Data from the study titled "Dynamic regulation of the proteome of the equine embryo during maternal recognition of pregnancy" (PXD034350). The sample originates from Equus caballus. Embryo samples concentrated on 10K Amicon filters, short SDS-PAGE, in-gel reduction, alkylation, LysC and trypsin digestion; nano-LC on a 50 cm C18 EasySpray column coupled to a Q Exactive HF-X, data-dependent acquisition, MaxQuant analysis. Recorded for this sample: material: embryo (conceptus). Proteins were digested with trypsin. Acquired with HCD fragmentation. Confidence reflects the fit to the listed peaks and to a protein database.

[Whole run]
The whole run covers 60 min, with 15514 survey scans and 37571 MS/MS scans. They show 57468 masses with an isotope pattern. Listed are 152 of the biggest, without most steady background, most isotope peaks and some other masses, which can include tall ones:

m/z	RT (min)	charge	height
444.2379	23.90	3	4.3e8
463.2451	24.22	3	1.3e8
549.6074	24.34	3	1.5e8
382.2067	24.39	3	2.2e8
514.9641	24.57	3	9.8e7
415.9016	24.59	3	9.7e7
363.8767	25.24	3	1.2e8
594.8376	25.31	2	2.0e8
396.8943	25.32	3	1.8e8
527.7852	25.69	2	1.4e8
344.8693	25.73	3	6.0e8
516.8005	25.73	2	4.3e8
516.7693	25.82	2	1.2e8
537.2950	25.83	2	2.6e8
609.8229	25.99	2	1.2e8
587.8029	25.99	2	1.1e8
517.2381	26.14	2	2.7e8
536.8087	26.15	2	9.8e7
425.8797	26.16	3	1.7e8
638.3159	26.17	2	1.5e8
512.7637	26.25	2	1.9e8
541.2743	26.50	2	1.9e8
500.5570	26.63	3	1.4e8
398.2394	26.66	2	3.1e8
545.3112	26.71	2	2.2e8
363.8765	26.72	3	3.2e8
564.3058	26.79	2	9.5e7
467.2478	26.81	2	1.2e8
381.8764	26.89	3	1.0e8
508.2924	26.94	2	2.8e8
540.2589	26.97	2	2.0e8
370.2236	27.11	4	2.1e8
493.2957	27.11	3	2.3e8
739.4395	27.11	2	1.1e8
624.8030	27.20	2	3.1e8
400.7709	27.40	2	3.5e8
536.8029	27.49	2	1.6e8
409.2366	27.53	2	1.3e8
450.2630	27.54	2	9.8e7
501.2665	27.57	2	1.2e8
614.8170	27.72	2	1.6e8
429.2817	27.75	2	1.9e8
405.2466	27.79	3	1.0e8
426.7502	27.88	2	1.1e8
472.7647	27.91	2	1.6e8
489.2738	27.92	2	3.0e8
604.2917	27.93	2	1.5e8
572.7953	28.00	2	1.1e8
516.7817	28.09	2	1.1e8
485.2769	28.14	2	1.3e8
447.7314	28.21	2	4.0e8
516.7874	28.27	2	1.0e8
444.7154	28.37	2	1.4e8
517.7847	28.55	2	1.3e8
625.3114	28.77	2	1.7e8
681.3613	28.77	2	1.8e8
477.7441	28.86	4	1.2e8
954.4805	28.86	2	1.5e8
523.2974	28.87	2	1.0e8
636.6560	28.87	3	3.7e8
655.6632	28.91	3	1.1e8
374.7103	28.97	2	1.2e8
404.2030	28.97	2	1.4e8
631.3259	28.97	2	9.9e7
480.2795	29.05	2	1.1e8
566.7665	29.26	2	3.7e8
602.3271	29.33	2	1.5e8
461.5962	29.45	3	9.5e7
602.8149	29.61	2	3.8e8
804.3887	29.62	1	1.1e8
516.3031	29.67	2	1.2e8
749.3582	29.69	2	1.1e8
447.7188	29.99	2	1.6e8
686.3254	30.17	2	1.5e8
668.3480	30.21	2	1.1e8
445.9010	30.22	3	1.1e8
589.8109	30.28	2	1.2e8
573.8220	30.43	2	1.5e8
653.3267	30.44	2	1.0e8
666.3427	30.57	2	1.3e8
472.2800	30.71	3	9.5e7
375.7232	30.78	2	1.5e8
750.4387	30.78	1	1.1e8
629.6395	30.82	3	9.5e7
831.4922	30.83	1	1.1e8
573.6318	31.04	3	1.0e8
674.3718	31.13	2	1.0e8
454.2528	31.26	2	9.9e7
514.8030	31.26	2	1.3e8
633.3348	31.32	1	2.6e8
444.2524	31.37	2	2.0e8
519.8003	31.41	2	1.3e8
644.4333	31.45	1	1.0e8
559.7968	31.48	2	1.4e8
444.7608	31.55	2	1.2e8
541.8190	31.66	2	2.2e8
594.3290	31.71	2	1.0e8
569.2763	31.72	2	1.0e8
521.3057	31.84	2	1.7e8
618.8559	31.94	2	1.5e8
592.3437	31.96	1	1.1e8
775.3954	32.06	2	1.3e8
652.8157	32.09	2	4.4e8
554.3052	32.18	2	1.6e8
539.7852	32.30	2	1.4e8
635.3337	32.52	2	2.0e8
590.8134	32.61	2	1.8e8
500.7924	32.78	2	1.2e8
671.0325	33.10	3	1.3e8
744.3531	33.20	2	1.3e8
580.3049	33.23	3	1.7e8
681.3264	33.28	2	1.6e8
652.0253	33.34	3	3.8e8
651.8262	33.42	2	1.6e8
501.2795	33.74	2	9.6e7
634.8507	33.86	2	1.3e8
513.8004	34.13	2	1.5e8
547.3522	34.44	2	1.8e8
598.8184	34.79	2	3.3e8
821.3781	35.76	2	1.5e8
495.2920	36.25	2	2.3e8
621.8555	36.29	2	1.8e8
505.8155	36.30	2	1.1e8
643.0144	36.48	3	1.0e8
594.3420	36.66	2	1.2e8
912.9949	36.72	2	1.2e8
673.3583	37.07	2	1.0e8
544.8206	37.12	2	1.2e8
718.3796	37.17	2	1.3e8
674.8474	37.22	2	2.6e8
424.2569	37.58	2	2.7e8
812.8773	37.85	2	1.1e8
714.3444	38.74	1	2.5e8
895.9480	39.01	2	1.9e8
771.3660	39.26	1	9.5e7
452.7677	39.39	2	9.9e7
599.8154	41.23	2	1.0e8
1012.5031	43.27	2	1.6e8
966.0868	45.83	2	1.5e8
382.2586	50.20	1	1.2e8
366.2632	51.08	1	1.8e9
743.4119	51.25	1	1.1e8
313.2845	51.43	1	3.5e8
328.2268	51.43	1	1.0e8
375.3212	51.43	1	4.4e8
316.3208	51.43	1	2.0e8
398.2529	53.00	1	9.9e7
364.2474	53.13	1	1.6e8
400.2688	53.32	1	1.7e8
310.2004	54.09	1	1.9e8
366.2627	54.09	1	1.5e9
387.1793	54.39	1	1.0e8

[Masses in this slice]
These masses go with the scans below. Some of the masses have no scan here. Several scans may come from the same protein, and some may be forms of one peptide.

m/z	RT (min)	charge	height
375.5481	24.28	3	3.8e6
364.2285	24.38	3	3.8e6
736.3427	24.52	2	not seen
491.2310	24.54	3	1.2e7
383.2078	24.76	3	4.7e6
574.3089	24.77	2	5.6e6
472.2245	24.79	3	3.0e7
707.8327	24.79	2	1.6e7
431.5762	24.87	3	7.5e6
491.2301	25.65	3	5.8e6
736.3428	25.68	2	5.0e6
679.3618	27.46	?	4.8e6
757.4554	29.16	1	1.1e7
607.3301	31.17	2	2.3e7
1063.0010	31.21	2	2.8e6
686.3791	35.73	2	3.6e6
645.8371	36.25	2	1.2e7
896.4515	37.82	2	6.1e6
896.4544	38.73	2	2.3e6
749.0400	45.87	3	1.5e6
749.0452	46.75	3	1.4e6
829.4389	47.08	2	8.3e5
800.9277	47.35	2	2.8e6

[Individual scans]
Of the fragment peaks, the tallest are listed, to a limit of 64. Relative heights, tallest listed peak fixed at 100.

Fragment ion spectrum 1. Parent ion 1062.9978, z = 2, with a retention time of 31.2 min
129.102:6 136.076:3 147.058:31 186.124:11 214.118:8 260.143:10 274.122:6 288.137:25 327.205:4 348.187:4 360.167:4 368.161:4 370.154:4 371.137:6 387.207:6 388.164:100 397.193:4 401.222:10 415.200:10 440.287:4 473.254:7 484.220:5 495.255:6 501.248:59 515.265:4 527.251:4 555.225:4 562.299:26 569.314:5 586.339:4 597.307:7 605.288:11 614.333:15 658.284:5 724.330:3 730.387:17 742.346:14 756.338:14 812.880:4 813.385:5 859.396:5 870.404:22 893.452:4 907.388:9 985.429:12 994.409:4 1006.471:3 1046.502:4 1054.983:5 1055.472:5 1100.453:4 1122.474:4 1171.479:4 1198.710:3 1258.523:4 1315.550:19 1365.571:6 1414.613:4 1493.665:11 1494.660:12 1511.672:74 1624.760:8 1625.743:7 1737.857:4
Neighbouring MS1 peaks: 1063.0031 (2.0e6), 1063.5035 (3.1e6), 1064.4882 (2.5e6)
Matches: unidentified

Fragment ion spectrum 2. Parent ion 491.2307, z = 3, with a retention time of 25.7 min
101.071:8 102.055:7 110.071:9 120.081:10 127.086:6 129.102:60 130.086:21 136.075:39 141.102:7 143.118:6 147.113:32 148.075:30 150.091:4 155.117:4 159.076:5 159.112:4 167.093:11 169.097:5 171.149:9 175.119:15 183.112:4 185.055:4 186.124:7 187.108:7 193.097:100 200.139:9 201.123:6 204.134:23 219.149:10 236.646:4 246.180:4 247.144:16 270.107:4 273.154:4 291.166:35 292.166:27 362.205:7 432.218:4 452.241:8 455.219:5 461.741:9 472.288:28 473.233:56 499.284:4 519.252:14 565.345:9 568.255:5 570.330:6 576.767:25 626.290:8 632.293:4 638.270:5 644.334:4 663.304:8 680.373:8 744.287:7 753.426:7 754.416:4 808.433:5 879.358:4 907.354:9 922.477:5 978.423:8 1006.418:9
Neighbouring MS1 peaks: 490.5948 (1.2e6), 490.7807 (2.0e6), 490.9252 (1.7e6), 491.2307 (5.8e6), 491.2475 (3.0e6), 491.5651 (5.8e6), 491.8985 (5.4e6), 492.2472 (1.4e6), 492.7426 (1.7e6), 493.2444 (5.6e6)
Matches: {"[Carbamidomethyl]-YVDDNQDRYVK": 0.85}
From: Cytosolic non-specific dipeptidase (CNDP2, F7B5P1)
Fragment matches:
101.071 8 imm. Q
102.055 7 none
110.071 9 none
120.081 10 none
127.086 6 none
129.102 60 y1-18
130.086 21 y1-17
136.075 39 imm. Y
141.102 7 none
143.118 6 none
147.113 32 y1
148.075 30 none
150.091 4 none
155.117 4 none
159.076 5 none
159.112 4 none
167.093 11 none
169.097 5 none
171.149 9 none
175.119 15 none
183.112 4 none
185.055 4 none
186.124 7 none
187.108 7 none
193.097 100 a1
200.139 9 none
201.123 6 none
204.134 23 none
219.149 10 none
236.646 4 none
246.180 4 y2
247.144 16 none
270.107 4 none
273.154 4 none
291.166 35 none
292.166 27 a2
362.205 7 none
432.218 4 none
452.241 8 none
455.219 5 none
461.741 9 y7(2+)
472.288 28 none
473.233 56 none
499.284 4 none
519.252 14 y8(2+)
565.345 9 y4
568.255 5 y9-17(2+)
570.330 6 none
576.767 25 y9(2+)
626.290 8 y10(2+)
632.293 4 none
638.270 5 none
644.334 4 none
663.304 8 b10(2+)
680.373 8 y5
744.287 7 none
753.426 7 none
754.416 4 none
808.433 5 y6
879.358 4 none
907.354 9 b7
922.477 5 y7
978.423 8 none
1006.418 9 none

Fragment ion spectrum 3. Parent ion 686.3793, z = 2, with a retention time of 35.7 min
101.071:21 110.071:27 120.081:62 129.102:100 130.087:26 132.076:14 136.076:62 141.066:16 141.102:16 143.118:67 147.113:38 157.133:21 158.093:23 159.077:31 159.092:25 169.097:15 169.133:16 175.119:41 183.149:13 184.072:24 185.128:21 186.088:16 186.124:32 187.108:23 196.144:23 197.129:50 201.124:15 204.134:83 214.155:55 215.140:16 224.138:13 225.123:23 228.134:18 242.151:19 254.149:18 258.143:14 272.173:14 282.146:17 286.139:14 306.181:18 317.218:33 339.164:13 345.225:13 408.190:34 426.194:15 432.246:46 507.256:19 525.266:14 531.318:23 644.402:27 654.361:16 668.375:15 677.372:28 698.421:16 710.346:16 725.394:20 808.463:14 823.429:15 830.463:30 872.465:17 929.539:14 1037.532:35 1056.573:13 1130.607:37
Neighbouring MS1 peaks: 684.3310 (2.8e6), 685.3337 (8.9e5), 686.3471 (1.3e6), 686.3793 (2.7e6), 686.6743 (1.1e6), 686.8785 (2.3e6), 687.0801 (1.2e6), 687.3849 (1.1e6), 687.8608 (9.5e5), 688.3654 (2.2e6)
Matches: {"QLGGSVE[Carbamidomethyl]LVDIGK": 0.90}
From: Cytosolic non-specific dipeptidase (CNDP2, F7B5P1)
Fragment matches:
101.071 21 a1
110.071 27 none
120.081 62 none
129.102 100 y1-18
130.087 26 y1-17
132.076 14 none
136.076 62 none
141.066 16 none
141.102 16 none
143.118 67 none
147.113 38 y1
157.133 21 none
158.093 23 none
159.077 31 none
159.092 25 none
169.097 15 none
169.133 16 none
175.119 41 none
183.149 13 none
184.072 24 none
185.128 21 none
186.088 16 none
186.124 32 y2-18
187.108 23 y2-17
196.144 23 none
197.129 50 none
201.124 15 none
204.134 83 y2
214.155 55 a2
215.140 16 none
224.138 13 b2-18
225.123 23 b2-17
228.134 18 int(LGG)
242.151 19 b2
254.149 18 none
258.143 14 int(VE[Carbamidomethyl]-28)
272.173 14 none
282.146 17 b3-17
286.139 14 int(VE[Carbamidomethyl])
306.181 18 none
317.218 33 y3
339.164 13 b4-17
345.225 13 none
408.190 34 none
426.194 15 b5-17
432.246 46 y4
507.256 19 none
525.266 14 b6-17
531.318 23 y5
644.402 27 y6
654.361 16 none
668.375 15 none
677.372 28 parent-18(2+)
698.421 16 none
710.346 16 b7-18
725.394 20 none
808.463 14 none
823.429 15 b8-18
830.463 30 y7
872.465 17 none
929.539 14 y8
1037.532 35 b10-18
1056.573 13 none
1130.607 37 y11

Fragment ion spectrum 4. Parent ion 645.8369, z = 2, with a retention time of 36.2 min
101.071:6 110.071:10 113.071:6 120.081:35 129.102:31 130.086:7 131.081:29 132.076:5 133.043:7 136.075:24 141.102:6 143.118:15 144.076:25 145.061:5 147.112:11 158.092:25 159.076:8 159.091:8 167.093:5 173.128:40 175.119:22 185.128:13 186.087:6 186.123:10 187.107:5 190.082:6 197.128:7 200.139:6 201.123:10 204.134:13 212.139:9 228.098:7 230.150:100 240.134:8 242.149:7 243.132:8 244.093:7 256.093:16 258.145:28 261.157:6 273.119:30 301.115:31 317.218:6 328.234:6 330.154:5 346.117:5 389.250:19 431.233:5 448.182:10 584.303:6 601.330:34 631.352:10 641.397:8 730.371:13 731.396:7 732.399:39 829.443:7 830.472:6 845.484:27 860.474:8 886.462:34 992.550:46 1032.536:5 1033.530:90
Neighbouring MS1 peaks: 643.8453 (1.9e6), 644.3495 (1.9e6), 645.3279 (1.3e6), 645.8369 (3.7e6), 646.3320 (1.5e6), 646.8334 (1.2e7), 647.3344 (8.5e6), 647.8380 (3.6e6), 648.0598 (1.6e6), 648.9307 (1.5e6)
Matches: {"[Carbamidomethyl]-TVFGVEPDLTR": 0.80}
From: Cytosolic non-specific dipeptidase (CNDP2, F7B5P1), if the peptide is right
Fragment matches:
101.071 6 none
110.071 10 none
113.071 6 none
120.081 35 imm. F
129.102 31 none
130.086 7 none
131.081 29 a1
132.076 5 none
133.043 7 none
136.075 24 none
141.102 6 none
143.118 15 none
144.076 25 none
145.061 5 none
147.112 11 none
158.092 25 y1-17
159.076 8 b1
159.091 8 none
167.093 5 none
173.128 40 none
175.119 22 y1
185.128 13 none
186.087 6 none
186.123 10 none
187.107 5 none
190.082 6 none
197.128 7 none
200.139 6 none
201.123 10 none
204.134 13 none
212.139 9 none
228.098 7 none
230.150 100 a2
240.134 8 b2-18
242.149 7 none
243.132 8 none
244.093 7 none
256.093 16 none
258.145 28 b2
261.157 6 none
273.119 30 none
301.115 31 none
317.218 6 none
328.234 6 none
330.154 5 none
346.117 5 none
389.250 19 y3
431.233 5 none
448.182 10 none
584.303 6 y5-17
601.330 34 y5
631.352 10 none
641.397 8 none
730.371 13 y6
731.396 7 none
732.399 39 none
829.443 7 y7
830.472 6 none
845.484 27 none
860.474 8 none
886.462 34 y8
992.550 46 none
1032.536 5 none
1033.530 90 y9

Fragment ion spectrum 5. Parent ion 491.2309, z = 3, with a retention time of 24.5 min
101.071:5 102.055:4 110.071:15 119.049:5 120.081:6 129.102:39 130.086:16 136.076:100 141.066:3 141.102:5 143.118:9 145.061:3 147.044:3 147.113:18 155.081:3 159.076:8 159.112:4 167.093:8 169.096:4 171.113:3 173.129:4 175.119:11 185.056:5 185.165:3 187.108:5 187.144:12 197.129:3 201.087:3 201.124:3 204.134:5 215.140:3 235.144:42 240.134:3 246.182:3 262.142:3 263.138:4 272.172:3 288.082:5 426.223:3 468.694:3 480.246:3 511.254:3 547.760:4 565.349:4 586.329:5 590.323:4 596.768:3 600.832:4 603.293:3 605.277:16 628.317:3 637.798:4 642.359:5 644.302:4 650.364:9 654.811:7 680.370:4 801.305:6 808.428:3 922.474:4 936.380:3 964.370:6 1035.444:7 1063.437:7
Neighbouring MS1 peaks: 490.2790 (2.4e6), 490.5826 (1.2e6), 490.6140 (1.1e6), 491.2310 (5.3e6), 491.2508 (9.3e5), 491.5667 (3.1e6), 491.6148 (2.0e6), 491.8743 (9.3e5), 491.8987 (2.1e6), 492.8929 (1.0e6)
Same precursor as scan 2. A modification may sit on another residue here, which would move the fragments between the two sites. The peaks in common include that scan's y1, y2, y4, y5, y6 and y7.
Matches: {"YVDD[Carbamidomethyl]NQDRYVK": 0.65, "YVD[Carbamidomethyl]DNQDRYVK": 0.10}
The fragments leave the site open.
From: Cytosolic non-specific dipeptidase (CNDP2, F7B5P1), if the peptide is right
Fragment matches for the first candidate:
101.071 5 imm. Q
102.055 4 none
110.071 15 none
119.049 5 none
120.081 6 none
129.102 39 y1-18
130.086 16 y1-17
136.076 100 imm. Y
141.066 3 none
141.102 5 none
143.118 9 none
145.061 3 none
147.044 3 none
147.113 18 y1
155.081 3 none
159.076 8 none
159.112 4 none
167.093 8 none
169.096 4 none
171.113 3 none
173.129 4 none
175.119 11 none
185.056 5 none
185.165 3 none
187.108 5 none
187.144 12 none
197.129 3 none
201.087 3 none
201.124 3 none
204.134 5 none
215.140 3 none
235.144 42 a2
240.134 3 none
246.182 3 y2
262.142 3 none
263.138 4 b2
272.172 3 none
288.082 5 int(DD[Carbamidomethyl])
426.223 3 none
468.694 3 none
480.246 3 none
511.254 3 none
547.760 4 y8(2+)
565.349 4 y4
586.329 5 none
590.323 4 none
596.768 3 y9-17(2+)
600.832 4 none
603.293 3 none
605.277 16 y9(2+)
628.317 3 none
637.798 4 none
642.359 5 none
644.302 4 none
650.364 9 none
654.811 7 y10(2+)
680.370 4 y5
801.305 6 none
808.428 3 y6
922.474 4 y7
936.380 3 none
964.370 6 none
1035.444 7 a8
1063.437 7 b8

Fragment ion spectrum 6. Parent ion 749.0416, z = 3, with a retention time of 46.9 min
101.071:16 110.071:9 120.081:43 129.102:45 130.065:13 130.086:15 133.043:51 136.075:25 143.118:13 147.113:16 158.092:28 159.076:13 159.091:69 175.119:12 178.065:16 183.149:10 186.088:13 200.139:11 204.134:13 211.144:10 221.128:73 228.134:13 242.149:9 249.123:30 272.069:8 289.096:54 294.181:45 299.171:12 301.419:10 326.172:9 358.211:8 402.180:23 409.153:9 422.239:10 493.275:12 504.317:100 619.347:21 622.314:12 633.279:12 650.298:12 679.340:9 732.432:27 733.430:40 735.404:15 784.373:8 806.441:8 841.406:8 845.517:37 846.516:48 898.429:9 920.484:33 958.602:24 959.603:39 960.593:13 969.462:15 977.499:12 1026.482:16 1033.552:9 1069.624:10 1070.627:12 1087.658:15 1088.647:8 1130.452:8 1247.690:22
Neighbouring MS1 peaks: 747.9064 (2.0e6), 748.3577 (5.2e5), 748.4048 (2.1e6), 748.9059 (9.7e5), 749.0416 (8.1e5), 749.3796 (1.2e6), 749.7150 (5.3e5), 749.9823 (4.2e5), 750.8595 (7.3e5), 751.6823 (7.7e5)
Matches: {"[Carbamidomethyl]-GATDDKGPVAGWINALEAFQK": 0.70}
From: Cytosolic non-specific dipeptidase (CNDP2, F7B5P1), if the peptide is right
Fragment matches:
101.071 16 imm. Q
110.071 9 none
120.081 43 imm. F
129.102 45 y1-18
130.065 13 none
130.086 15 y1-17
133.043 51 none
136.075 25 none
143.118 13 none
147.113 16 y1
158.092 28 a2
159.076 13 none
159.091 69 imm. W
175.119 12 none
178.065 16 none
183.149 10 none
186.088 13 b2
200.139 11 none
204.134 13 none
211.144 10 none
221.128 73 none
228.134 13 int(VAG)
242.149 9 none
249.123 30 none
272.069 8 none
289.096 54 none
294.181 45 none
299.171 12 int(INA)
301.419 10 none
326.172 9 none
358.211 8 none
402.180 23 none
409.153 9 none
422.239 10 y3
493.275 12 y4
504.317 100 none
619.347 21 none
622.314 12 y5
633.279 12 none
650.298 12 none
679.340 9 none
732.432 27 none
733.430 40 none
735.404 15 y6
784.373 8 none
806.441 8 y7
841.406 8 none
845.517 37 none
846.516 48 none
898.429 9 b9
920.484 33 y8
958.602 24 none
959.603 39 none
960.593 13 none
969.462 15 b10
977.499 12 none
1026.482 16 b11
1033.552 9 none
1069.624 10 none
1070.627 12 none
1087.658 15 none
1088.647 8 none
1130.452 8 none
1247.690 22 none

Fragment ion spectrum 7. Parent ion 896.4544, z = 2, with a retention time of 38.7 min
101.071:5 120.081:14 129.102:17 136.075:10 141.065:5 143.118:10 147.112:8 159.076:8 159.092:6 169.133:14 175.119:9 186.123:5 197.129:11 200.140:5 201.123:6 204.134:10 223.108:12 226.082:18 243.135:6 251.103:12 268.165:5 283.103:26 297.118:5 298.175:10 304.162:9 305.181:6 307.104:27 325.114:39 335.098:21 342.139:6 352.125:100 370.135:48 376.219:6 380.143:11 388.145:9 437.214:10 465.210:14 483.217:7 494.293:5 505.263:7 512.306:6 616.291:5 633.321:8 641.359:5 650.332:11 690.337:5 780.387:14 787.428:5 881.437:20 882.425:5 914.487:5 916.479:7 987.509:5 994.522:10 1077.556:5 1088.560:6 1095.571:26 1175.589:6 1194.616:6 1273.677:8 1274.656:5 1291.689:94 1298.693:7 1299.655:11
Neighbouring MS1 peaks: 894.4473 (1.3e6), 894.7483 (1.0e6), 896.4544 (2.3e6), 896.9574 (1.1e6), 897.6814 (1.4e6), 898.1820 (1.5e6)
Matches: {"E[Carbamidomethyl]GGSIPVTLTFQEATGK": 0.55, "[Carbamidomethyl]-EGGSIPVTLTFQEATGK": 0.15}
The fragments leave the site open.
From: Cytosolic non-specific dipeptidase (CNDP2, F7B5P1), if the peptide is right
Fragment matches for the first candidate:
101.071 5 imm. Q
120.081 14 imm. F
129.102 17 y1-18
136.075 10 none
141.065 5 none
143.118 10 none
147.112 8 y1
159.076 8 a1
159.092 6 none
169.133 14 int(PV-28)
175.119 9 none
186.123 5 y2-18
197.129 11 int(PV)
200.140 5 none
201.123 6 int(SI)
204.134 10 y2
223.108 12 none
226.082 18 b2-18
243.135 6 none
251.103 12 none
268.165 5 none
283.103 26 b3-18
297.118 5 none
298.175 10 int(SIP)
304.162 9 none
305.181 6 y3
307.104 27 none
325.114 39 none
335.098 21 none
342.139 6 none
352.125 100 none
370.135 48 b4-18
376.219 6 y4
380.143 11 none
388.145 9 b4
437.214 10 none
465.210 14 none
483.217 7 b5-18
494.293 5 none
505.263 7 y5
512.306 6 int(PVTLT)
616.291 5 y6-17
633.321 8 y6
641.359 5 none
650.332 11 none
690.337 5 none
780.387 14 y7
787.428 5 none
881.437 20 y8
882.425 5 none
914.487 5 none
916.479 7 none
987.509 5 none
994.522 10 y9
1077.556 5 y10-18
1088.560 6 none
1095.571 26 y10
1175.589 6 none
1194.616 6 none
1273.677 8 y12-18
1274.656 5 y12-17
1291.689 94 y12
1298.693 7 none
1299.655 11 none

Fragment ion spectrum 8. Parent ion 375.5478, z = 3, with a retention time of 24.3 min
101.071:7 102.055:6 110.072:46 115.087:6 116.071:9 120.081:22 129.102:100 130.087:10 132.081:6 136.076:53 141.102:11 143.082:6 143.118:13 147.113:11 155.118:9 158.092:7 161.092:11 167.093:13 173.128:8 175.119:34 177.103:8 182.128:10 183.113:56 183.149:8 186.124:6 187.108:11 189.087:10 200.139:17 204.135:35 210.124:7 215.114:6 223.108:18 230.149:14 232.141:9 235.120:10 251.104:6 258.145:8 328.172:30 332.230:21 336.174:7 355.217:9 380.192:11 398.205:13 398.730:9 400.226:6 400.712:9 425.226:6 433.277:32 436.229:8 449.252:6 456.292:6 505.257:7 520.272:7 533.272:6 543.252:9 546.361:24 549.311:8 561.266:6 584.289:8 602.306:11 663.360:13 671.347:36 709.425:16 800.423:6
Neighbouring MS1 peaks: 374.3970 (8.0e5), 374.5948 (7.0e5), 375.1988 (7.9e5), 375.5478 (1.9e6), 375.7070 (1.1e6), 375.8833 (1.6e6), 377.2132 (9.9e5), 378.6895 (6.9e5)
Matches: {"QVTSYLTK[Carbamidomethyl]K": 0.50, "QVTSYLTKK[Carbamidomethyl]": 0.25}
The fragments leave the site open.
From: Cytosolic non-specific dipeptidase (CNDP2, F7B5P1), if the peptide is right
Fragment matches for the first candidate:
101.071 7 a1
102.055 6 none
110.072 46 none
115.087 6 none
116.071 9 none
120.081 22 none
129.102 100 y1-18
130.087 10 y1-17
132.081 6 none
136.076 53 imm. Y
141.102 11 none
143.082 6 none
143.118 13 none
147.113 11 y1
155.118 9 none
158.092 7 none
161.092 11 none
167.093 13 none
173.128 8 none
175.119 34 none
177.103 8 none
182.128 10 none
183.113 56 none
183.149 8 none
186.124 6 none
187.108 11 none
189.087 10 none
200.139 17 a2
204.135 35 none
210.124 7 b2-18
215.114 6 none
223.108 18 none
230.149 14 none
232.141 9 none
235.120 10 none
251.104 6 none
258.145 8 none
328.172 30 none
332.230 21 y2
336.174 7 none
355.217 9 y5(2+)
380.192 11 none
398.205 13 b4-18
398.730 9 y6(2+)
400.226 6 none
400.712 9 none
425.226 6 none
433.277 32 y3
436.229 8 none
449.252 6 y7(2+)
456.292 6 none
505.257 7 none
520.272 7 none
533.272 6 none
543.252 9 none
546.361 24 y4
549.311 8 none
561.266 6 b5-18
584.289 8 none
602.306 11 none
663.360 13 none
671.347 36 none
709.425 16 y5
800.423 6 none

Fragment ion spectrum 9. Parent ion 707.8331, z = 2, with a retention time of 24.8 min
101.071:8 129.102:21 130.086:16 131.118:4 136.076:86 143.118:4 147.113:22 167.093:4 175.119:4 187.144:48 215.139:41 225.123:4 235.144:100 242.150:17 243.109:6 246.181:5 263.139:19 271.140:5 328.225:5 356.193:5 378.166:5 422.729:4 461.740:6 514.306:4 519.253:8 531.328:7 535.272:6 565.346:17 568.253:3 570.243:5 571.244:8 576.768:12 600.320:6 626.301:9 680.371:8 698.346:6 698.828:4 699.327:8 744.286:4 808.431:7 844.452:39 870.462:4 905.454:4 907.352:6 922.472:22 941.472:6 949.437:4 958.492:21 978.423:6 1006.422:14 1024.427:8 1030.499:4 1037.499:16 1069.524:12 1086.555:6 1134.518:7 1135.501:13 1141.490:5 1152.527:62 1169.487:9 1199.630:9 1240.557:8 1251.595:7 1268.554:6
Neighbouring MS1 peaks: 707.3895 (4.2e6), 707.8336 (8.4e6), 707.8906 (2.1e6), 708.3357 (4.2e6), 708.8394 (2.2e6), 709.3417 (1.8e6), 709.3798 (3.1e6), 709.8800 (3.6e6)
Relative to scan 2, this peptide measures about 57.02 Da lighter. Recurring here: that scan's y4, y5, y6, y7, y7(2+), y8(2+), y9(2+) and y10(2+).
Matches: {"YVDDNQDRYVK": 0.99}
From: Cytosolic non-specific dipeptidase (CNDP2, F7B5P1)
Fragment matches:
101.071 8 imm. Q
129.102 21 y1-18
130.086 16 y1-17
131.118 4 none
136.076 86 imm. Y
143.118 4 none
147.113 22 y1
167.093 4 none
175.119 4 none
187.144 48 none
215.139 41 none
225.123 4 none
235.144 100 a2
242.150 17 none
243.109 6 int(NQ)
246.181 5 y2
263.139 19 b2
271.140 5 none
328.225 5 none
356.193 5 none
378.166 5 b3
422.729 4 none
461.740 6 y7(2+)
514.306 4 none
519.253 8 y8(2+)
531.328 7 none
535.272 6 none
565.346 17 y4
568.253 3 y9-17(2+)
570.243 5 none
571.244 8 none
576.768 12 y9(2+)
600.320 6 none
626.301 9 y10(2+)
680.371 8 y5
698.346 6 none
698.828 4 parent-18(2+)
699.327 8 none
744.286 4 none
808.431 7 y6
844.452 39 none
870.462 4 none
905.454 4 y7-17
907.352 6 none
922.472 22 y7
941.472 6 none
949.437 4 none
958.492 21 none
978.423 6 a8
1006.422 14 b8
1024.427 8 none
1030.499 4 none
1037.499 16 y8
1069.524 12 none
1086.555 6 none
1134.518 7 y9-18
1135.501 13 y9-17
1141.490 5 a9
1152.527 62 y9
1169.487 9 b9
1199.630 9 none
1240.557 8 a10
1251.595 7 y10
1268.554 6 b10
Likely also present: TIIQNPTDQQKK/2 at m/z 707.39, with 215.14 b2, 328.23 b3, 531.33 y4, 844.45 y7, 958.49 y8, 1086.56 y9, 1199.63 y10

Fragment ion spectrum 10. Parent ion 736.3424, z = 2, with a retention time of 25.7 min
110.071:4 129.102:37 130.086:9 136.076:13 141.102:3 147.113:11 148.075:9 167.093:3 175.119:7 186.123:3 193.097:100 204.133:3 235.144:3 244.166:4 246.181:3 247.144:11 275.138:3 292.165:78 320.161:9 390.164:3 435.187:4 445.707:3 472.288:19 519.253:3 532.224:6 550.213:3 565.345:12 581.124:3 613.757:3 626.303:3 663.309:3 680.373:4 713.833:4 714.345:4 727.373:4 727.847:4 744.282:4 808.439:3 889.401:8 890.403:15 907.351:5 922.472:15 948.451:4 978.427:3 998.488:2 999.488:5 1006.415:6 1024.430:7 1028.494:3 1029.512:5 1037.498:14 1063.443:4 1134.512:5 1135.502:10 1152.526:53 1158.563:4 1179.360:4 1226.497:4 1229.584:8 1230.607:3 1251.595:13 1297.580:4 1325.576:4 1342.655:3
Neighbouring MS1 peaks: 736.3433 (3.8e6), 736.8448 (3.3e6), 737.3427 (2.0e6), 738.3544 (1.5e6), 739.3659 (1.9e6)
Matches: {"[Carbamidomethyl]-YVDDNQDRYVK": 0.40}
From: Cytosolic non-specific dipeptidase (CNDP2, F7B5P1), if the peptide is right
Fragment matches:
110.071 4 none
129.102 37 y1-18
130.086 9 y1-17
136.076 13 imm. Y
141.102 3 none
147.113 11 y1
148.075 9 none
167.093 3 none
175.119 7 none
186.123 3 none
193.097 100 a1
204.133 3 none
235.144 3 none
244.166 4 none
246.181 3 y2
247.144 11 none
275.138 3 none
292.165 78 a2
320.161 9 b2
390.164 3 none
435.187 4 b3
445.707 3 none
472.288 19 none
519.253 3 y8(2+)
532.224 6 b8(2+)
550.213 3 b4
565.345 12 y4
581.124 3 none
613.757 3 b9(2+)
626.303 3 y10(2+)
663.309 3 none
680.373 4 y5
713.833 4 none
714.345 4 none
727.373 4 none
727.847 4 none
744.282 4 none
808.439 3 none
889.401 8 none
890.403 15 none
907.351 5 b7
922.472 15 y7
948.451 4 none
978.427 3 none
998.488 2 none
999.488 5 none
1006.415 6 none
1024.430 7 none
1028.494 3 none
1029.512 5 none
1037.498 14 y8
1063.443 4 b8
1134.512 5 y9-18
1135.502 10 y9-17
1152.526 53 y9
1158.563 4 none
1179.360 4 none
1226.497 4 b9
1229.584 8 none
1230.607 3 none
1251.595 13 y10
1297.580 4 a10
1325.576 4 b10
1342.655 3 none

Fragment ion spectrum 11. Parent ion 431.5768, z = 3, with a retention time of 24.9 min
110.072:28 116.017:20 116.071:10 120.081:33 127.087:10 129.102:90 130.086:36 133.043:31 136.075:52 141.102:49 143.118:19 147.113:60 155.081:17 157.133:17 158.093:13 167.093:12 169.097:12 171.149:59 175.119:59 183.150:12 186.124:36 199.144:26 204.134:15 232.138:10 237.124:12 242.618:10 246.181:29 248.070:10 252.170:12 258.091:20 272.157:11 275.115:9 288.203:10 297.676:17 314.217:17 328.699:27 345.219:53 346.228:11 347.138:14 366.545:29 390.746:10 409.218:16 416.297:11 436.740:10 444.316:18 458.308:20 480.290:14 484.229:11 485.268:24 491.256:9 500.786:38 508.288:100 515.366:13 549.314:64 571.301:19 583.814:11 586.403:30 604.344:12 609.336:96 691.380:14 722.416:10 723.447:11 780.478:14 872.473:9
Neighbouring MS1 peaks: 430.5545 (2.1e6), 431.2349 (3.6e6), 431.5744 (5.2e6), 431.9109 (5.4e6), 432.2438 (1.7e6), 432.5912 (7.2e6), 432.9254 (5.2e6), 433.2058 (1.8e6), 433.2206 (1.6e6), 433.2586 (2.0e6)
Matches: {"[Carbamidomethyl]-KKPC[Carbamidomethyl]ITYGLR": 0.70, "K[Carbamidomethyl]KPC[Carbamidomethyl]ITYGLR": 0.15, "KK[Carbamidomethyl]PC[Carbamidomethyl]ITYGLR": 0.05}
The fragments leave the site open.
From: Cytosolic non-specific dipeptidase (CNDP2, F7B5P1)
Fragment matches for the first candidate:
110.072 28 none
116.017 20 none
116.071 10 none
120.081 33 none
127.087 10 none
129.102 90 none
130.086 36 none
133.043 31 imm. C(cam)
136.075 52 imm. Y
141.102 49 none
143.118 19 none
147.113 60 none
155.081 17 none
157.133 17 none
158.093 13 y1-17
167.093 12 none
169.097 12 none
171.149 59 none
175.119 59 y1
183.150 12 none
186.124 36 b1
199.144 26 none
204.134 15 none
232.138 10 none
237.124 12 none
242.618 10 none
246.181 29 none
248.070 10 none
252.170 12 none
258.091 20 none
272.157 11 none
275.115 9 none
288.203 10 y2
297.676 17 none
314.217 17 b2
328.699 27 none
345.219 53 none
346.228 11 none
347.138 14 none
366.545 29 none
390.746 10 none
409.218 16 none
416.297 11 none
436.740 10 none
444.316 18 none
458.308 20 none
480.290 14 none
484.229 11 none
485.268 24 none
491.256 9 y4-17
500.786 38 none
508.288 100 y4
515.366 13 none
549.314 64 none
571.301 19 b4
583.814 11 none
586.403 30 none
604.344 12 none
609.336 96 y5
691.380 14 none
722.416 10 y6
723.447 11 none
780.478 14 none
872.473 9 none

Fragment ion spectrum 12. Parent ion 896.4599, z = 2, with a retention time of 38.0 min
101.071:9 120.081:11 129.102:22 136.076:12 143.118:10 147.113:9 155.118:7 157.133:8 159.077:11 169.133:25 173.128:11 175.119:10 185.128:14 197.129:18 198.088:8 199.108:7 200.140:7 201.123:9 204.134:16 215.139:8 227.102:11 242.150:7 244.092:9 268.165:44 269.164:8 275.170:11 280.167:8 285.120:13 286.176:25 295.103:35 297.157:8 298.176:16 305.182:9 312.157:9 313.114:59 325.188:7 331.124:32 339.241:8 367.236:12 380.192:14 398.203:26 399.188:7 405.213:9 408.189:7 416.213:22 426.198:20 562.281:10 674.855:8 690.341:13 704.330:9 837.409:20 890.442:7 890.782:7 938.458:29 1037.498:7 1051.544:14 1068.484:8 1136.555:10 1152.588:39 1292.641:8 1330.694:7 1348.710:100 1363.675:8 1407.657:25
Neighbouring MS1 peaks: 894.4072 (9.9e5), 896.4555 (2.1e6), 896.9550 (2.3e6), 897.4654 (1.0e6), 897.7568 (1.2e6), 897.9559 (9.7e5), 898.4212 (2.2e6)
Matches: {"EGGSIPVTLTFQE[Carbamidomethyl]ATGK": 0.70}
From: Cytosolic non-specific dipeptidase (CNDP2, F7B5P1), if the peptide is right
Fragment matches:
101.071 9 imm. Q
120.081 11 imm. F
129.102 22 y1-18
136.076 12 none
143.118 10 none
147.113 9 y1
155.118 7 none
157.133 8 none
159.077 11 a2
169.133 25 int(PV-28)
173.128 11 int(SI-28)
175.119 10 none
185.128 14 none
197.129 18 int(PV)
198.088 8 none
199.108 7 none
200.140 7 none
201.123 9 int(SI)
204.134 16 y2
215.139 8 int(TL)
227.102 11 none
242.150 7 none
244.092 9 b3
268.165 44 none
269.164 8 none
275.170 11 none
280.167 8 int(SIP-18)
285.120 13 none
286.176 25 none
295.103 35 none
297.157 8 none
298.176 16 int(SIP)
305.182 9 y3
312.157 9 none
313.114 59 b4-18
325.188 7 none
331.124 32 b4
339.241 8 none
367.236 12 none
380.192 14 none
398.203 26 none
399.188 7 none
405.213 9 none
408.189 7 none
416.213 22 none
426.198 20 b5-18
562.281 10 y5
674.855 8 y12(2+)
690.341 13 y6
704.330 9 none
837.409 20 y7
890.442 7 none
890.782 7 none
938.458 29 y8
1037.498 7 none
1051.544 14 y9
1068.484 8 none
1136.555 10 none
1152.588 39 y10
1292.641 8 none
1330.694 7 y12-18
1348.710 100 y12
1363.675 8 none
1407.657 25 none

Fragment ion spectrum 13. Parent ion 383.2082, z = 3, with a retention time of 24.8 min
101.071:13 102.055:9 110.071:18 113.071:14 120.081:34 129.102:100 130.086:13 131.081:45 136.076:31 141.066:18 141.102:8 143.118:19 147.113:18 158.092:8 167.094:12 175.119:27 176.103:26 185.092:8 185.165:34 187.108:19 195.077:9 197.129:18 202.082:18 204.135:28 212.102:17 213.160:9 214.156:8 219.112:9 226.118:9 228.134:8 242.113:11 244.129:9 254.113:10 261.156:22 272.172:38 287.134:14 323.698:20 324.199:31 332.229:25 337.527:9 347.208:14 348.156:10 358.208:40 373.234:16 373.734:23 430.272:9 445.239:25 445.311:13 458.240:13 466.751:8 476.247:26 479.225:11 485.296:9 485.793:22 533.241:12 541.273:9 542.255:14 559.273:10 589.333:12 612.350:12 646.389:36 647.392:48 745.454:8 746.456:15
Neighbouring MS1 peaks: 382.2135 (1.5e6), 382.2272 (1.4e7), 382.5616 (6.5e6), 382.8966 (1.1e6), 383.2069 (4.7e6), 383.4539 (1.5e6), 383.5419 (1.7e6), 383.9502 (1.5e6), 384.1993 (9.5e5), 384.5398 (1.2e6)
Matches: {"KFAELNSPNK": 0.99}
From: Cytosolic non-specific dipeptidase (CNDP2, F7B5P1)
Fragment matches:
101.071 13 none
102.055 9 imm. E
110.071 18 none
113.071 14 none
120.081 34 imm. F
129.102 100 y1-18
130.086 13 y1-17
131.081 45 y2(2+)
136.076 31 none
141.066 18 none
141.102 8 none
143.118 19 none
147.113 18 y1
158.092 8 none
167.094 12 none
175.119 27 none
176.103 26 none
185.092 8 none
185.165 34 none
187.108 19 none
195.077 9 none
197.129 18 none
202.082 18 none
204.135 28 none
212.102 17 none
213.160 9 none
214.156 8 none
219.112 9 none
226.118 9 none
228.134 8 none
242.113 11 none
244.129 9 y2-17
254.113 10 none
261.156 22 y2
272.172 38 none
287.134 14 none
323.698 20 none
324.199 31 none
332.229 25 none
337.527 9 none
347.208 14 b3
348.156 10 int(FAE)
358.208 40 y3
373.234 16 none
373.734 23 none
430.272 9 none
445.239 25 y4
445.311 13 none
458.240 13 b4-18
466.751 8 none
476.247 26 b4
479.225 11 none
485.296 9 none
485.793 22 none
533.241 12 none
541.273 9 y5-18
542.255 14 y5-17
559.273 10 none
589.333 12 b5
612.350 12 none
646.389 36 none
647.392 48 none
745.454 8 none
746.456 15 none

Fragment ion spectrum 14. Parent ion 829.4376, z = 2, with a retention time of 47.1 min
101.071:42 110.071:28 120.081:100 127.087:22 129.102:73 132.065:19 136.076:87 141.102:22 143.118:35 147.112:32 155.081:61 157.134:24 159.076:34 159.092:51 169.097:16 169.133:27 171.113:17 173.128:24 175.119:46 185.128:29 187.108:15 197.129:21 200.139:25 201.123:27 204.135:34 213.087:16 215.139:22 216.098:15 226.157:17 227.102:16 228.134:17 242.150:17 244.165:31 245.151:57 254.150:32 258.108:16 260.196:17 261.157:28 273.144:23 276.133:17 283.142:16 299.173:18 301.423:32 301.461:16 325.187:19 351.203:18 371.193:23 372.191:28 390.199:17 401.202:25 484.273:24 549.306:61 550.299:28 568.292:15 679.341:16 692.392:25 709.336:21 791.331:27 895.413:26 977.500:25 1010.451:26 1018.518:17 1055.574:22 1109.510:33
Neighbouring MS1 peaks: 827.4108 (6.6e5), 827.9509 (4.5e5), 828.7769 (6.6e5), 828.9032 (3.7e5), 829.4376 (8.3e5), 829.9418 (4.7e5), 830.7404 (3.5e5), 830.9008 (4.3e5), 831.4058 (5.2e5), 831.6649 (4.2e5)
Matches: {"GPVAGWINALEAFQK[Carbamidomethyl]": 0.25, "GPVAGWINALE[Carbamidomethyl]AFQK": 0.10}
The fragments leave the site open.
From: Cytosolic non-specific dipeptidase (CNDP2, F7B5P1), if the peptide is right
Fragment matches for the first candidate:
101.071 42 imm. Q
110.071 28 none
120.081 100 imm. F
127.087 22 a2
129.102 73 none
132.065 19 none
136.076 87 none
141.102 22 none
143.118 35 none
147.112 32 none
155.081 61 b2
157.134 24 none
159.076 34 none
159.092 51 imm. W
169.097 16 none
169.133 27 none
171.113 17 none
173.128 24 none
175.119 46 none
185.128 29 none
187.108 15 y1-17
197.129 21 none
200.139 25 none
201.123 27 none
204.135 34 y1
213.087 16 none
215.139 22 none
216.098 15 none
226.157 17 a3
227.102 16 none
228.134 17 int(VAG)
242.150 17 none
244.165 31 none
245.151 57 none
254.150 32 b3
258.108 16 none
260.196 17 none
261.157 28 none
273.144 23 none
276.133 17 none
283.142 16 none
299.173 18 int(INA)
301.423 32 none
301.461 16 none
325.187 19 b4
351.203 18 none
371.193 23 none
372.191 28 none
390.199 17 none
401.202 25 none
484.273 24 none
549.306 61 none
550.299 28 y4
568.292 15 b6
679.341 16 y5
692.392 25 none
709.336 21 none
791.331 27 none
895.413 26 none
977.500 25 y8
1010.451 26 none
1018.518 17 none
1055.574 22 none
1109.510 33 none

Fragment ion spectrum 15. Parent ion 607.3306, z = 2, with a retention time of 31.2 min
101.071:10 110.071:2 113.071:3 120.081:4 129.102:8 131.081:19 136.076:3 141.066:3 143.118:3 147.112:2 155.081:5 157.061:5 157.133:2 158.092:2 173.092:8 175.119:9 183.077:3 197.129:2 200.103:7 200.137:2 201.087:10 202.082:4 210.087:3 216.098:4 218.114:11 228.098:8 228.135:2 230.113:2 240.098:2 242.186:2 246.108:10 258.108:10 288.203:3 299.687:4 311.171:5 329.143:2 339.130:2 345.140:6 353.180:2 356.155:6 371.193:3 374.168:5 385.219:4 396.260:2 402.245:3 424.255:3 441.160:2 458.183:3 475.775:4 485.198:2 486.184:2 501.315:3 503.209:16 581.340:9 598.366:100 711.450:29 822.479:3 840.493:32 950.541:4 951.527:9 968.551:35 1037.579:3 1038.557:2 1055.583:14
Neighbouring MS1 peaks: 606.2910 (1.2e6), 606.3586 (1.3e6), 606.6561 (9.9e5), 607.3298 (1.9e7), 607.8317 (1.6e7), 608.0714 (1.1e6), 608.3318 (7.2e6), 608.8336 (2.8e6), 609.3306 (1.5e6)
Matches: {"[Carbamidomethyl]-TSQEIPVNIR": 0.75}
From: Cytosolic non-specific dipeptidase (CNDP2, F7B5P1), if the peptide is right
Fragment matches:
101.071 10 imm. Q
110.071 2 none
113.071 3 none
120.081 4 none
129.102 8 none
131.081 19 a1
136.076 3 none
141.066 3 none
143.118 3 none
147.112 2 none
155.081 5 none
157.061 5 none
157.133 2 none
158.092 2 y1-17
173.092 8 none
175.119 9 y1
183.077 3 none
197.129 2 int(PV)
200.103 7 none
200.137 2 int(NI-28)
201.087 10 none
202.082 4 none
210.087 3 none
216.098 4 int(SQ)
218.114 11 a2
228.098 8 b2-18
228.135 2 int(NI)
230.113 2 int(QE-28)
240.098 2 int(QE-18)
242.186 2 none
246.108 10 b2
258.108 10 int(QE)
288.203 3 y2
299.687 4 y5(2+)
311.171 5 int(PVN)
329.143 2 none
339.130 2 none
345.140 6 int(SQE)
353.180 2 int(QEI-18)
356.155 6 b3-18
371.193 3 int(QEI)
374.168 5 b3
385.219 4 y3-17
396.260 2 none
402.245 3 y3
424.255 3 int(IPVN)
441.160 2 none
458.183 3 none
475.775 4 y8-18(2+)
485.198 2 b4-18
486.184 2 b4-17
501.315 3 y4
503.209 16 b4
581.340 9 y5-17
598.366 100 y5
711.450 29 y6
822.479 3 y7-18
840.493 32 y7
950.541 4 y8-18
951.527 9 y8-17
968.551 35 y8
1037.579 3 y9-18
1038.557 2 y9-17
1055.583 14 y9

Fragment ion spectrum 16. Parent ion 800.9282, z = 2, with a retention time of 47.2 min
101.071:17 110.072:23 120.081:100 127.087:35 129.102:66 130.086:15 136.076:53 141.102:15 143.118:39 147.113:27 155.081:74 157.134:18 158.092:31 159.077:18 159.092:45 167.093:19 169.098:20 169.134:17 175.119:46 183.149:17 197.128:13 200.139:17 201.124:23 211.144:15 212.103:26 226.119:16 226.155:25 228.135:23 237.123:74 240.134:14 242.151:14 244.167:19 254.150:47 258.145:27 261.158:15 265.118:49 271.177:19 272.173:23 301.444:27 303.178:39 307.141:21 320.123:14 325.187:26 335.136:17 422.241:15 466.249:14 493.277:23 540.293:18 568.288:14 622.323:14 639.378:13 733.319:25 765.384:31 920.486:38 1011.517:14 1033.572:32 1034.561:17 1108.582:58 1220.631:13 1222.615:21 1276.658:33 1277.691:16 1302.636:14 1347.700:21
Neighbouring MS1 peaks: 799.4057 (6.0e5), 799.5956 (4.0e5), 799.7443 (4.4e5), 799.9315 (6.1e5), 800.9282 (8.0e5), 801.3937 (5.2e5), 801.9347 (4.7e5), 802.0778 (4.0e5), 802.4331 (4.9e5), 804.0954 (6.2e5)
Matches: {"GPVAGWINALEAFQK": 0.99}
From: Cytosolic non-specific dipeptidase (CNDP2, F7B5P1)
Fragment matches:
101.071 17 imm. Q
110.072 23 none
120.081 100 imm. F
127.087 35 a2
129.102 66 y1-18
130.086 15 y1-17
136.076 53 none
141.102 15 none
143.118 39 none
147.113 27 y1
155.081 74 b2
157.134 18 none
158.092 31 none
159.077 18 none
159.092 45 imm. W
167.093 19 none
169.098 20 none
169.134 17 none
175.119 46 none
183.149 17 none
197.128 13 none
200.139 17 none
201.124 23 none
211.144 15 none
212.103 26 none
226.119 16 none
226.155 25 a3
228.135 23 int(VAG)
237.123 74 none
240.134 14 none
242.151 14 none
244.167 19 none
254.150 47 b3
258.145 27 y2-17
261.158 15 none
265.118 49 none
271.177 19 none
272.173 23 none
301.444 27 none
303.178 39 none
307.141 21 none
320.123 14 none
325.187 26 b4
335.136 17 none
422.241 15 y3
466.249 14 none
493.277 23 y4
540.293 18 a6
568.288 14 b6
622.323 14 y5
639.378 13 none
733.319 25 none
765.384 31 none
920.486 38 y8
1011.517 14 none
1033.572 32 y9
1034.561 17 none
1108.582 58 b11
1220.631 13 none
1222.615 21 none
1276.658 33 y11
1277.691 16 none
1302.636 14 none
1347.700 21 y12

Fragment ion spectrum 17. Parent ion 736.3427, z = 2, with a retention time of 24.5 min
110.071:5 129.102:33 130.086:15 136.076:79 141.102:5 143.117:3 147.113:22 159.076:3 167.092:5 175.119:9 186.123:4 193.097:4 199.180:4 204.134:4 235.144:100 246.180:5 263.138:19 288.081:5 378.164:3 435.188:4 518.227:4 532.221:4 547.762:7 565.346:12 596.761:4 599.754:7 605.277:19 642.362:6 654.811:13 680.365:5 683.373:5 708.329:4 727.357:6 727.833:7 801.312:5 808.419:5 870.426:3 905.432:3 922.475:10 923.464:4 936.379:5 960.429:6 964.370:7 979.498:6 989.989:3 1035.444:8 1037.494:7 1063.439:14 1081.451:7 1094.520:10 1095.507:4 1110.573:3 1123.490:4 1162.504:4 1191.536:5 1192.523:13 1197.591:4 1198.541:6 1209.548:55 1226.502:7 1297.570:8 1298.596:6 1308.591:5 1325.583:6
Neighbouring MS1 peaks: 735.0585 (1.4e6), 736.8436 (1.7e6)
The same neutral mass as scan 2, in a different charge state. A modification may sit on another residue here, which would move the fragments between the two sites. Shared peaks include that scan's y1, y2, y4, y5, y6 and y7.
Matches: {"YVDD[Carbamidomethyl]NQDRYVK": 0.70}
From: Cytosolic non-specific dipeptidase (CNDP2, F7B5P1), if the peptide is right
Fragment matches:
110.071 5 none
129.102 33 y1-18
130.086 15 y1-17
136.076 79 imm. Y
141.102 5 none
143.117 3 none
147.113 22 y1
159.076 3 none
167.092 5 none
175.119 9 none
186.123 4 none
193.097 4 none
199.180 4 none
204.134 4 none
235.144 100 a2
246.180 5 y2
263.138 19 b2
288.081 5 int(DD[Carbamidomethyl])
378.164 3 b3
435.188 4 none
518.227 4 none
532.221 4 b8(2+)
547.762 7 y8(2+)
565.346 12 y4
596.761 4 y9-17(2+)
599.754 7 none
605.277 19 y9(2+)
642.362 6 none
654.811 13 y10(2+)
680.365 5 y5
683.373 5 none
708.329 4 none
727.357 6 none
727.833 7 parent-17(2+)
801.312 5 none
808.419 5 y6
870.426 3 none
905.432 3 none
922.475 10 y7
923.464 4 none
936.379 5 none
960.429 6 none
964.370 7 none
979.498 6 none
989.989 3 none
1035.444 8 a8
1037.494 7 none
1063.439 14 b8
1081.451 7 none
1094.520 10 y8
1095.507 4 none
1110.573 3 none
1123.490 4 none
1162.504 4 none
1191.536 5 y9-18
1192.523 13 y9-17
1197.591 4 none
1198.541 6 none
1209.548 55 y9
1226.502 7 b9
1297.570 8 a10
1298.596 6 none
1308.591 5 none
1325.583 6 b10

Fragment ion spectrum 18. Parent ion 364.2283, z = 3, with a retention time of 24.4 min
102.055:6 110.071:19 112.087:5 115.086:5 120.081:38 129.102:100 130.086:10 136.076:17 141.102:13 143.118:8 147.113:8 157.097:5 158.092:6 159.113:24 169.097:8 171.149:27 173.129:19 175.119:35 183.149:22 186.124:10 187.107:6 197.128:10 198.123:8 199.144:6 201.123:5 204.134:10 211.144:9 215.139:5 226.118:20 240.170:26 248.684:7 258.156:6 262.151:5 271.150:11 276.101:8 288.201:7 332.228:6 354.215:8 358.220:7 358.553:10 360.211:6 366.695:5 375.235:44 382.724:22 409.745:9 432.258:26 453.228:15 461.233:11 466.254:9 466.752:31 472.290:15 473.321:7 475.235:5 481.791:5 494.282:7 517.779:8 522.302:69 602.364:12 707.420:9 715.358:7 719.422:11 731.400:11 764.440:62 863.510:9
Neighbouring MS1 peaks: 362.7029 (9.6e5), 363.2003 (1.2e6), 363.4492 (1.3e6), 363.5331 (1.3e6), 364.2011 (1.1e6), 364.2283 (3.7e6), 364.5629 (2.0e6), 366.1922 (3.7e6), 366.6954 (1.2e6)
Matches: {"KVVGK[Carbamidomethyl]FSIR": 0.90}
From: Cytosolic non-specific dipeptidase (CNDP2, F7B5P1)
Fragment matches:
102.055 6 none
110.071 19 none
112.087 5 imm. R-17
115.086 5 none
120.081 38 imm. F
129.102 100 none
130.086 10 none
136.076 17 none
141.102 13 none
143.118 8 none
147.113 8 none
157.097 5 none
158.092 6 y1-17
159.113 24 none
169.097 8 none
171.149 27 none
173.129 19 none
175.119 35 y1
183.149 22 none
186.124 10 none
187.107 6 none
197.128 10 none
198.123 8 none
199.144 6 none
201.123 5 none
204.134 10 none
211.144 9 b2-17
215.139 5 none
226.118 20 none
240.170 26 none
248.684 7 none
258.156 6 none
262.151 5 none
271.150 11 none
276.101 8 none
288.201 7 y2
332.228 6 none
354.215 8 y5(2+)
358.220 7 none
358.553 10 parent-17(3+)
360.211 6 none
366.695 5 none
375.235 44 y3
382.724 22 y6(2+)
409.745 9 none
432.258 26 y7(2+)
453.228 15 none
461.233 11 none
466.254 9 none
466.752 31 none
472.290 15 none
473.321 7 none
475.235 5 none
481.791 5 y8(2+)
494.282 7 none
517.779 8 none
522.302 69 y4
602.364 12 none
707.420 9 y5
715.358 7 none
719.422 11 none
731.400 11 none
764.440 62 y6
863.510 9 y7

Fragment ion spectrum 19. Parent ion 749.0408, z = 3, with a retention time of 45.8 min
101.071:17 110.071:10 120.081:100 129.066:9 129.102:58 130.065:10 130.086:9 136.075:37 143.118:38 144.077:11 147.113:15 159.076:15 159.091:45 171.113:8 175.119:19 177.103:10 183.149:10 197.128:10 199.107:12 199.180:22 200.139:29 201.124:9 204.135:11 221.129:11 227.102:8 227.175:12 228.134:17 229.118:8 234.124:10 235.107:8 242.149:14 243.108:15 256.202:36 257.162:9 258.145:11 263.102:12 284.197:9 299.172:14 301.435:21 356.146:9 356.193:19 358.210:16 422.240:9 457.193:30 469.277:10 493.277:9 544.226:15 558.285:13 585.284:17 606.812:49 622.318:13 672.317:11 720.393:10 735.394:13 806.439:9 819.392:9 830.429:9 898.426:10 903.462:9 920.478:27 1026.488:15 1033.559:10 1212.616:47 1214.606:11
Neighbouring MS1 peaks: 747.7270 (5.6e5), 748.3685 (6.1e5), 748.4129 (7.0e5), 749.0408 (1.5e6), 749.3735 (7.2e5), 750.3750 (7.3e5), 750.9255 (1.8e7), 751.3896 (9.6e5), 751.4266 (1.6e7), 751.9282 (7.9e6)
Matches: {"[Carbamidomethyl]-GATDDKGPVAGWINALEAFQK": 0.10, "GATDD[Carbamidomethyl]KGPVAGWINALEAFQK": 0.10, "GATD[Carbamidomethyl]DKGPVAGWINALEAFQK": 0.10}
The fragments leave the site open.
From: Cytosolic non-specific dipeptidase (CNDP2, F7B5P1), if the peptide is right
Fragment matches for the first candidate:
101.071 17 imm. Q
110.071 10 none
120.081 100 imm. F
129.066 9 none
129.102 58 y1-18
130.065 10 none
130.086 9 y1-17
136.075 37 none
143.118 38 none
144.077 11 none
147.113 15 y1
159.076 15 none
159.091 45 imm. W
171.113 8 none
175.119 19 none
177.103 10 none
183.149 10 none
197.128 10 none
199.107 12 none
199.180 22 none
200.139 29 none
201.124 9 none
204.135 11 none
221.129 11 none
227.102 8 none
227.175 12 none
228.134 17 int(VAG)
229.118 8 none
234.124 10 none
235.107 8 none
242.149 14 none
243.108 15 none
256.202 36 none
257.162 9 y2-18
258.145 11 y2-17
263.102 12 none
284.197 9 none
299.172 14 int(INA)
301.435 21 none
356.146 9 none
356.193 19 none
358.210 16 none
422.240 9 y3
457.193 30 none
469.277 10 none
493.277 9 y4
544.226 15 none
558.285 13 none
585.284 17 none
606.812 49 none
622.318 13 y5
672.317 11 none
720.393 10 none
735.394 13 y6
806.439 9 y7
819.392 9 none
830.429 9 none
898.426 10 b9
903.462 9 y8-17
920.478 27 y8
1026.488 15 b11
1033.559 10 y9
1212.616 47 none
1214.606 11 none

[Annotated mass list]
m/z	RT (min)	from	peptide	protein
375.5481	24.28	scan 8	QVTSYLTK[Carbamidomethyl]K (uncertain)	CNDP2, if the peptide is right
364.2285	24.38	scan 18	KVVGK[Carbamidomethyl]FSIR	CNDP2
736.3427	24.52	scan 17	YVDD[Carbamidomethyl]NQDRYVK (uncertain)	CNDP2, if the peptide is right
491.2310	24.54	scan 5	YVDD[Carbamidomethyl]NQDRYVK (uncertain)	CNDP2, if the peptide is right
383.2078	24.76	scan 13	KFAELNSPNK	CNDP2
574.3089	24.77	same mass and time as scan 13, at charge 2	KFAELNSPNK	CNDP2
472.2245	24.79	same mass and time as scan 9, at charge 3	YVDDNQDRYVK	CNDP2
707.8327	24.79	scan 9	YVDDNQDRYVK	CNDP2
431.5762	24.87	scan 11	[Carbamidomethyl]-KKPC[Carbamidomethyl]ITYGLR (site uncertain)	CNDP2
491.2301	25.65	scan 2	[Carbamidomethyl]-YVDDNQDRYVK	CNDP2
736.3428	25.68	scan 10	[Carbamidomethyl]-YVDDNQDRYVK (only a guess)	CNDP2, if the peptide is right
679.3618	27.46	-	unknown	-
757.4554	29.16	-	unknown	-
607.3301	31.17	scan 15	[Carbamidomethyl]-TSQEIPVNIR (uncertain)	CNDP2, if the peptide is right
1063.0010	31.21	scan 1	unknown	-
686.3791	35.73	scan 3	QLGGSVE[Carbamidomethyl]LVDIGK	CNDP2
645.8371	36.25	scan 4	[Carbamidomethyl]-TVFGVEPDLTR (uncertain)	CNDP2, if the peptide is right
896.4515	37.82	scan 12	EGGSIPVTLTFQE[Carbamidomethyl]ATGK (uncertain)	CNDP2, if the peptide is right
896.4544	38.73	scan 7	E[Carbamidomethyl]GGSIPVTLTFQEATGK (uncertain)	CNDP2, if the peptide is right
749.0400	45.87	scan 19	[Carbamidomethyl]-GATDDKGPVAGWINALEAFQK (only a guess)	CNDP2, if the peptide is right
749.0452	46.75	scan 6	[Carbamidomethyl]-GATDDKGPVAGWINALEAFQK (uncertain)	CNDP2, if the peptide is right
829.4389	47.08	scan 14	GPVAGWINALEAFQK[Carbamidomethyl] (only a guess)	CNDP2, if the peptide is right
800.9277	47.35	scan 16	GPVAGWINALEAFQK	CNDP2

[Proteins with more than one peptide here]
- Scans 2, 3, 9, 11, 13, 16 and 18: 6 peptides of Cytosolic non-specific dipeptidase (CNDP2, F7B5P1). These scans cover residues 10-20, 54-66, 135-149, 202-211, 335-343 and 364-373 of its 475 residues. Scans 4, 5, 6, 7, 8, 10, 12, 14, 15, 17 and 19 may belong here too.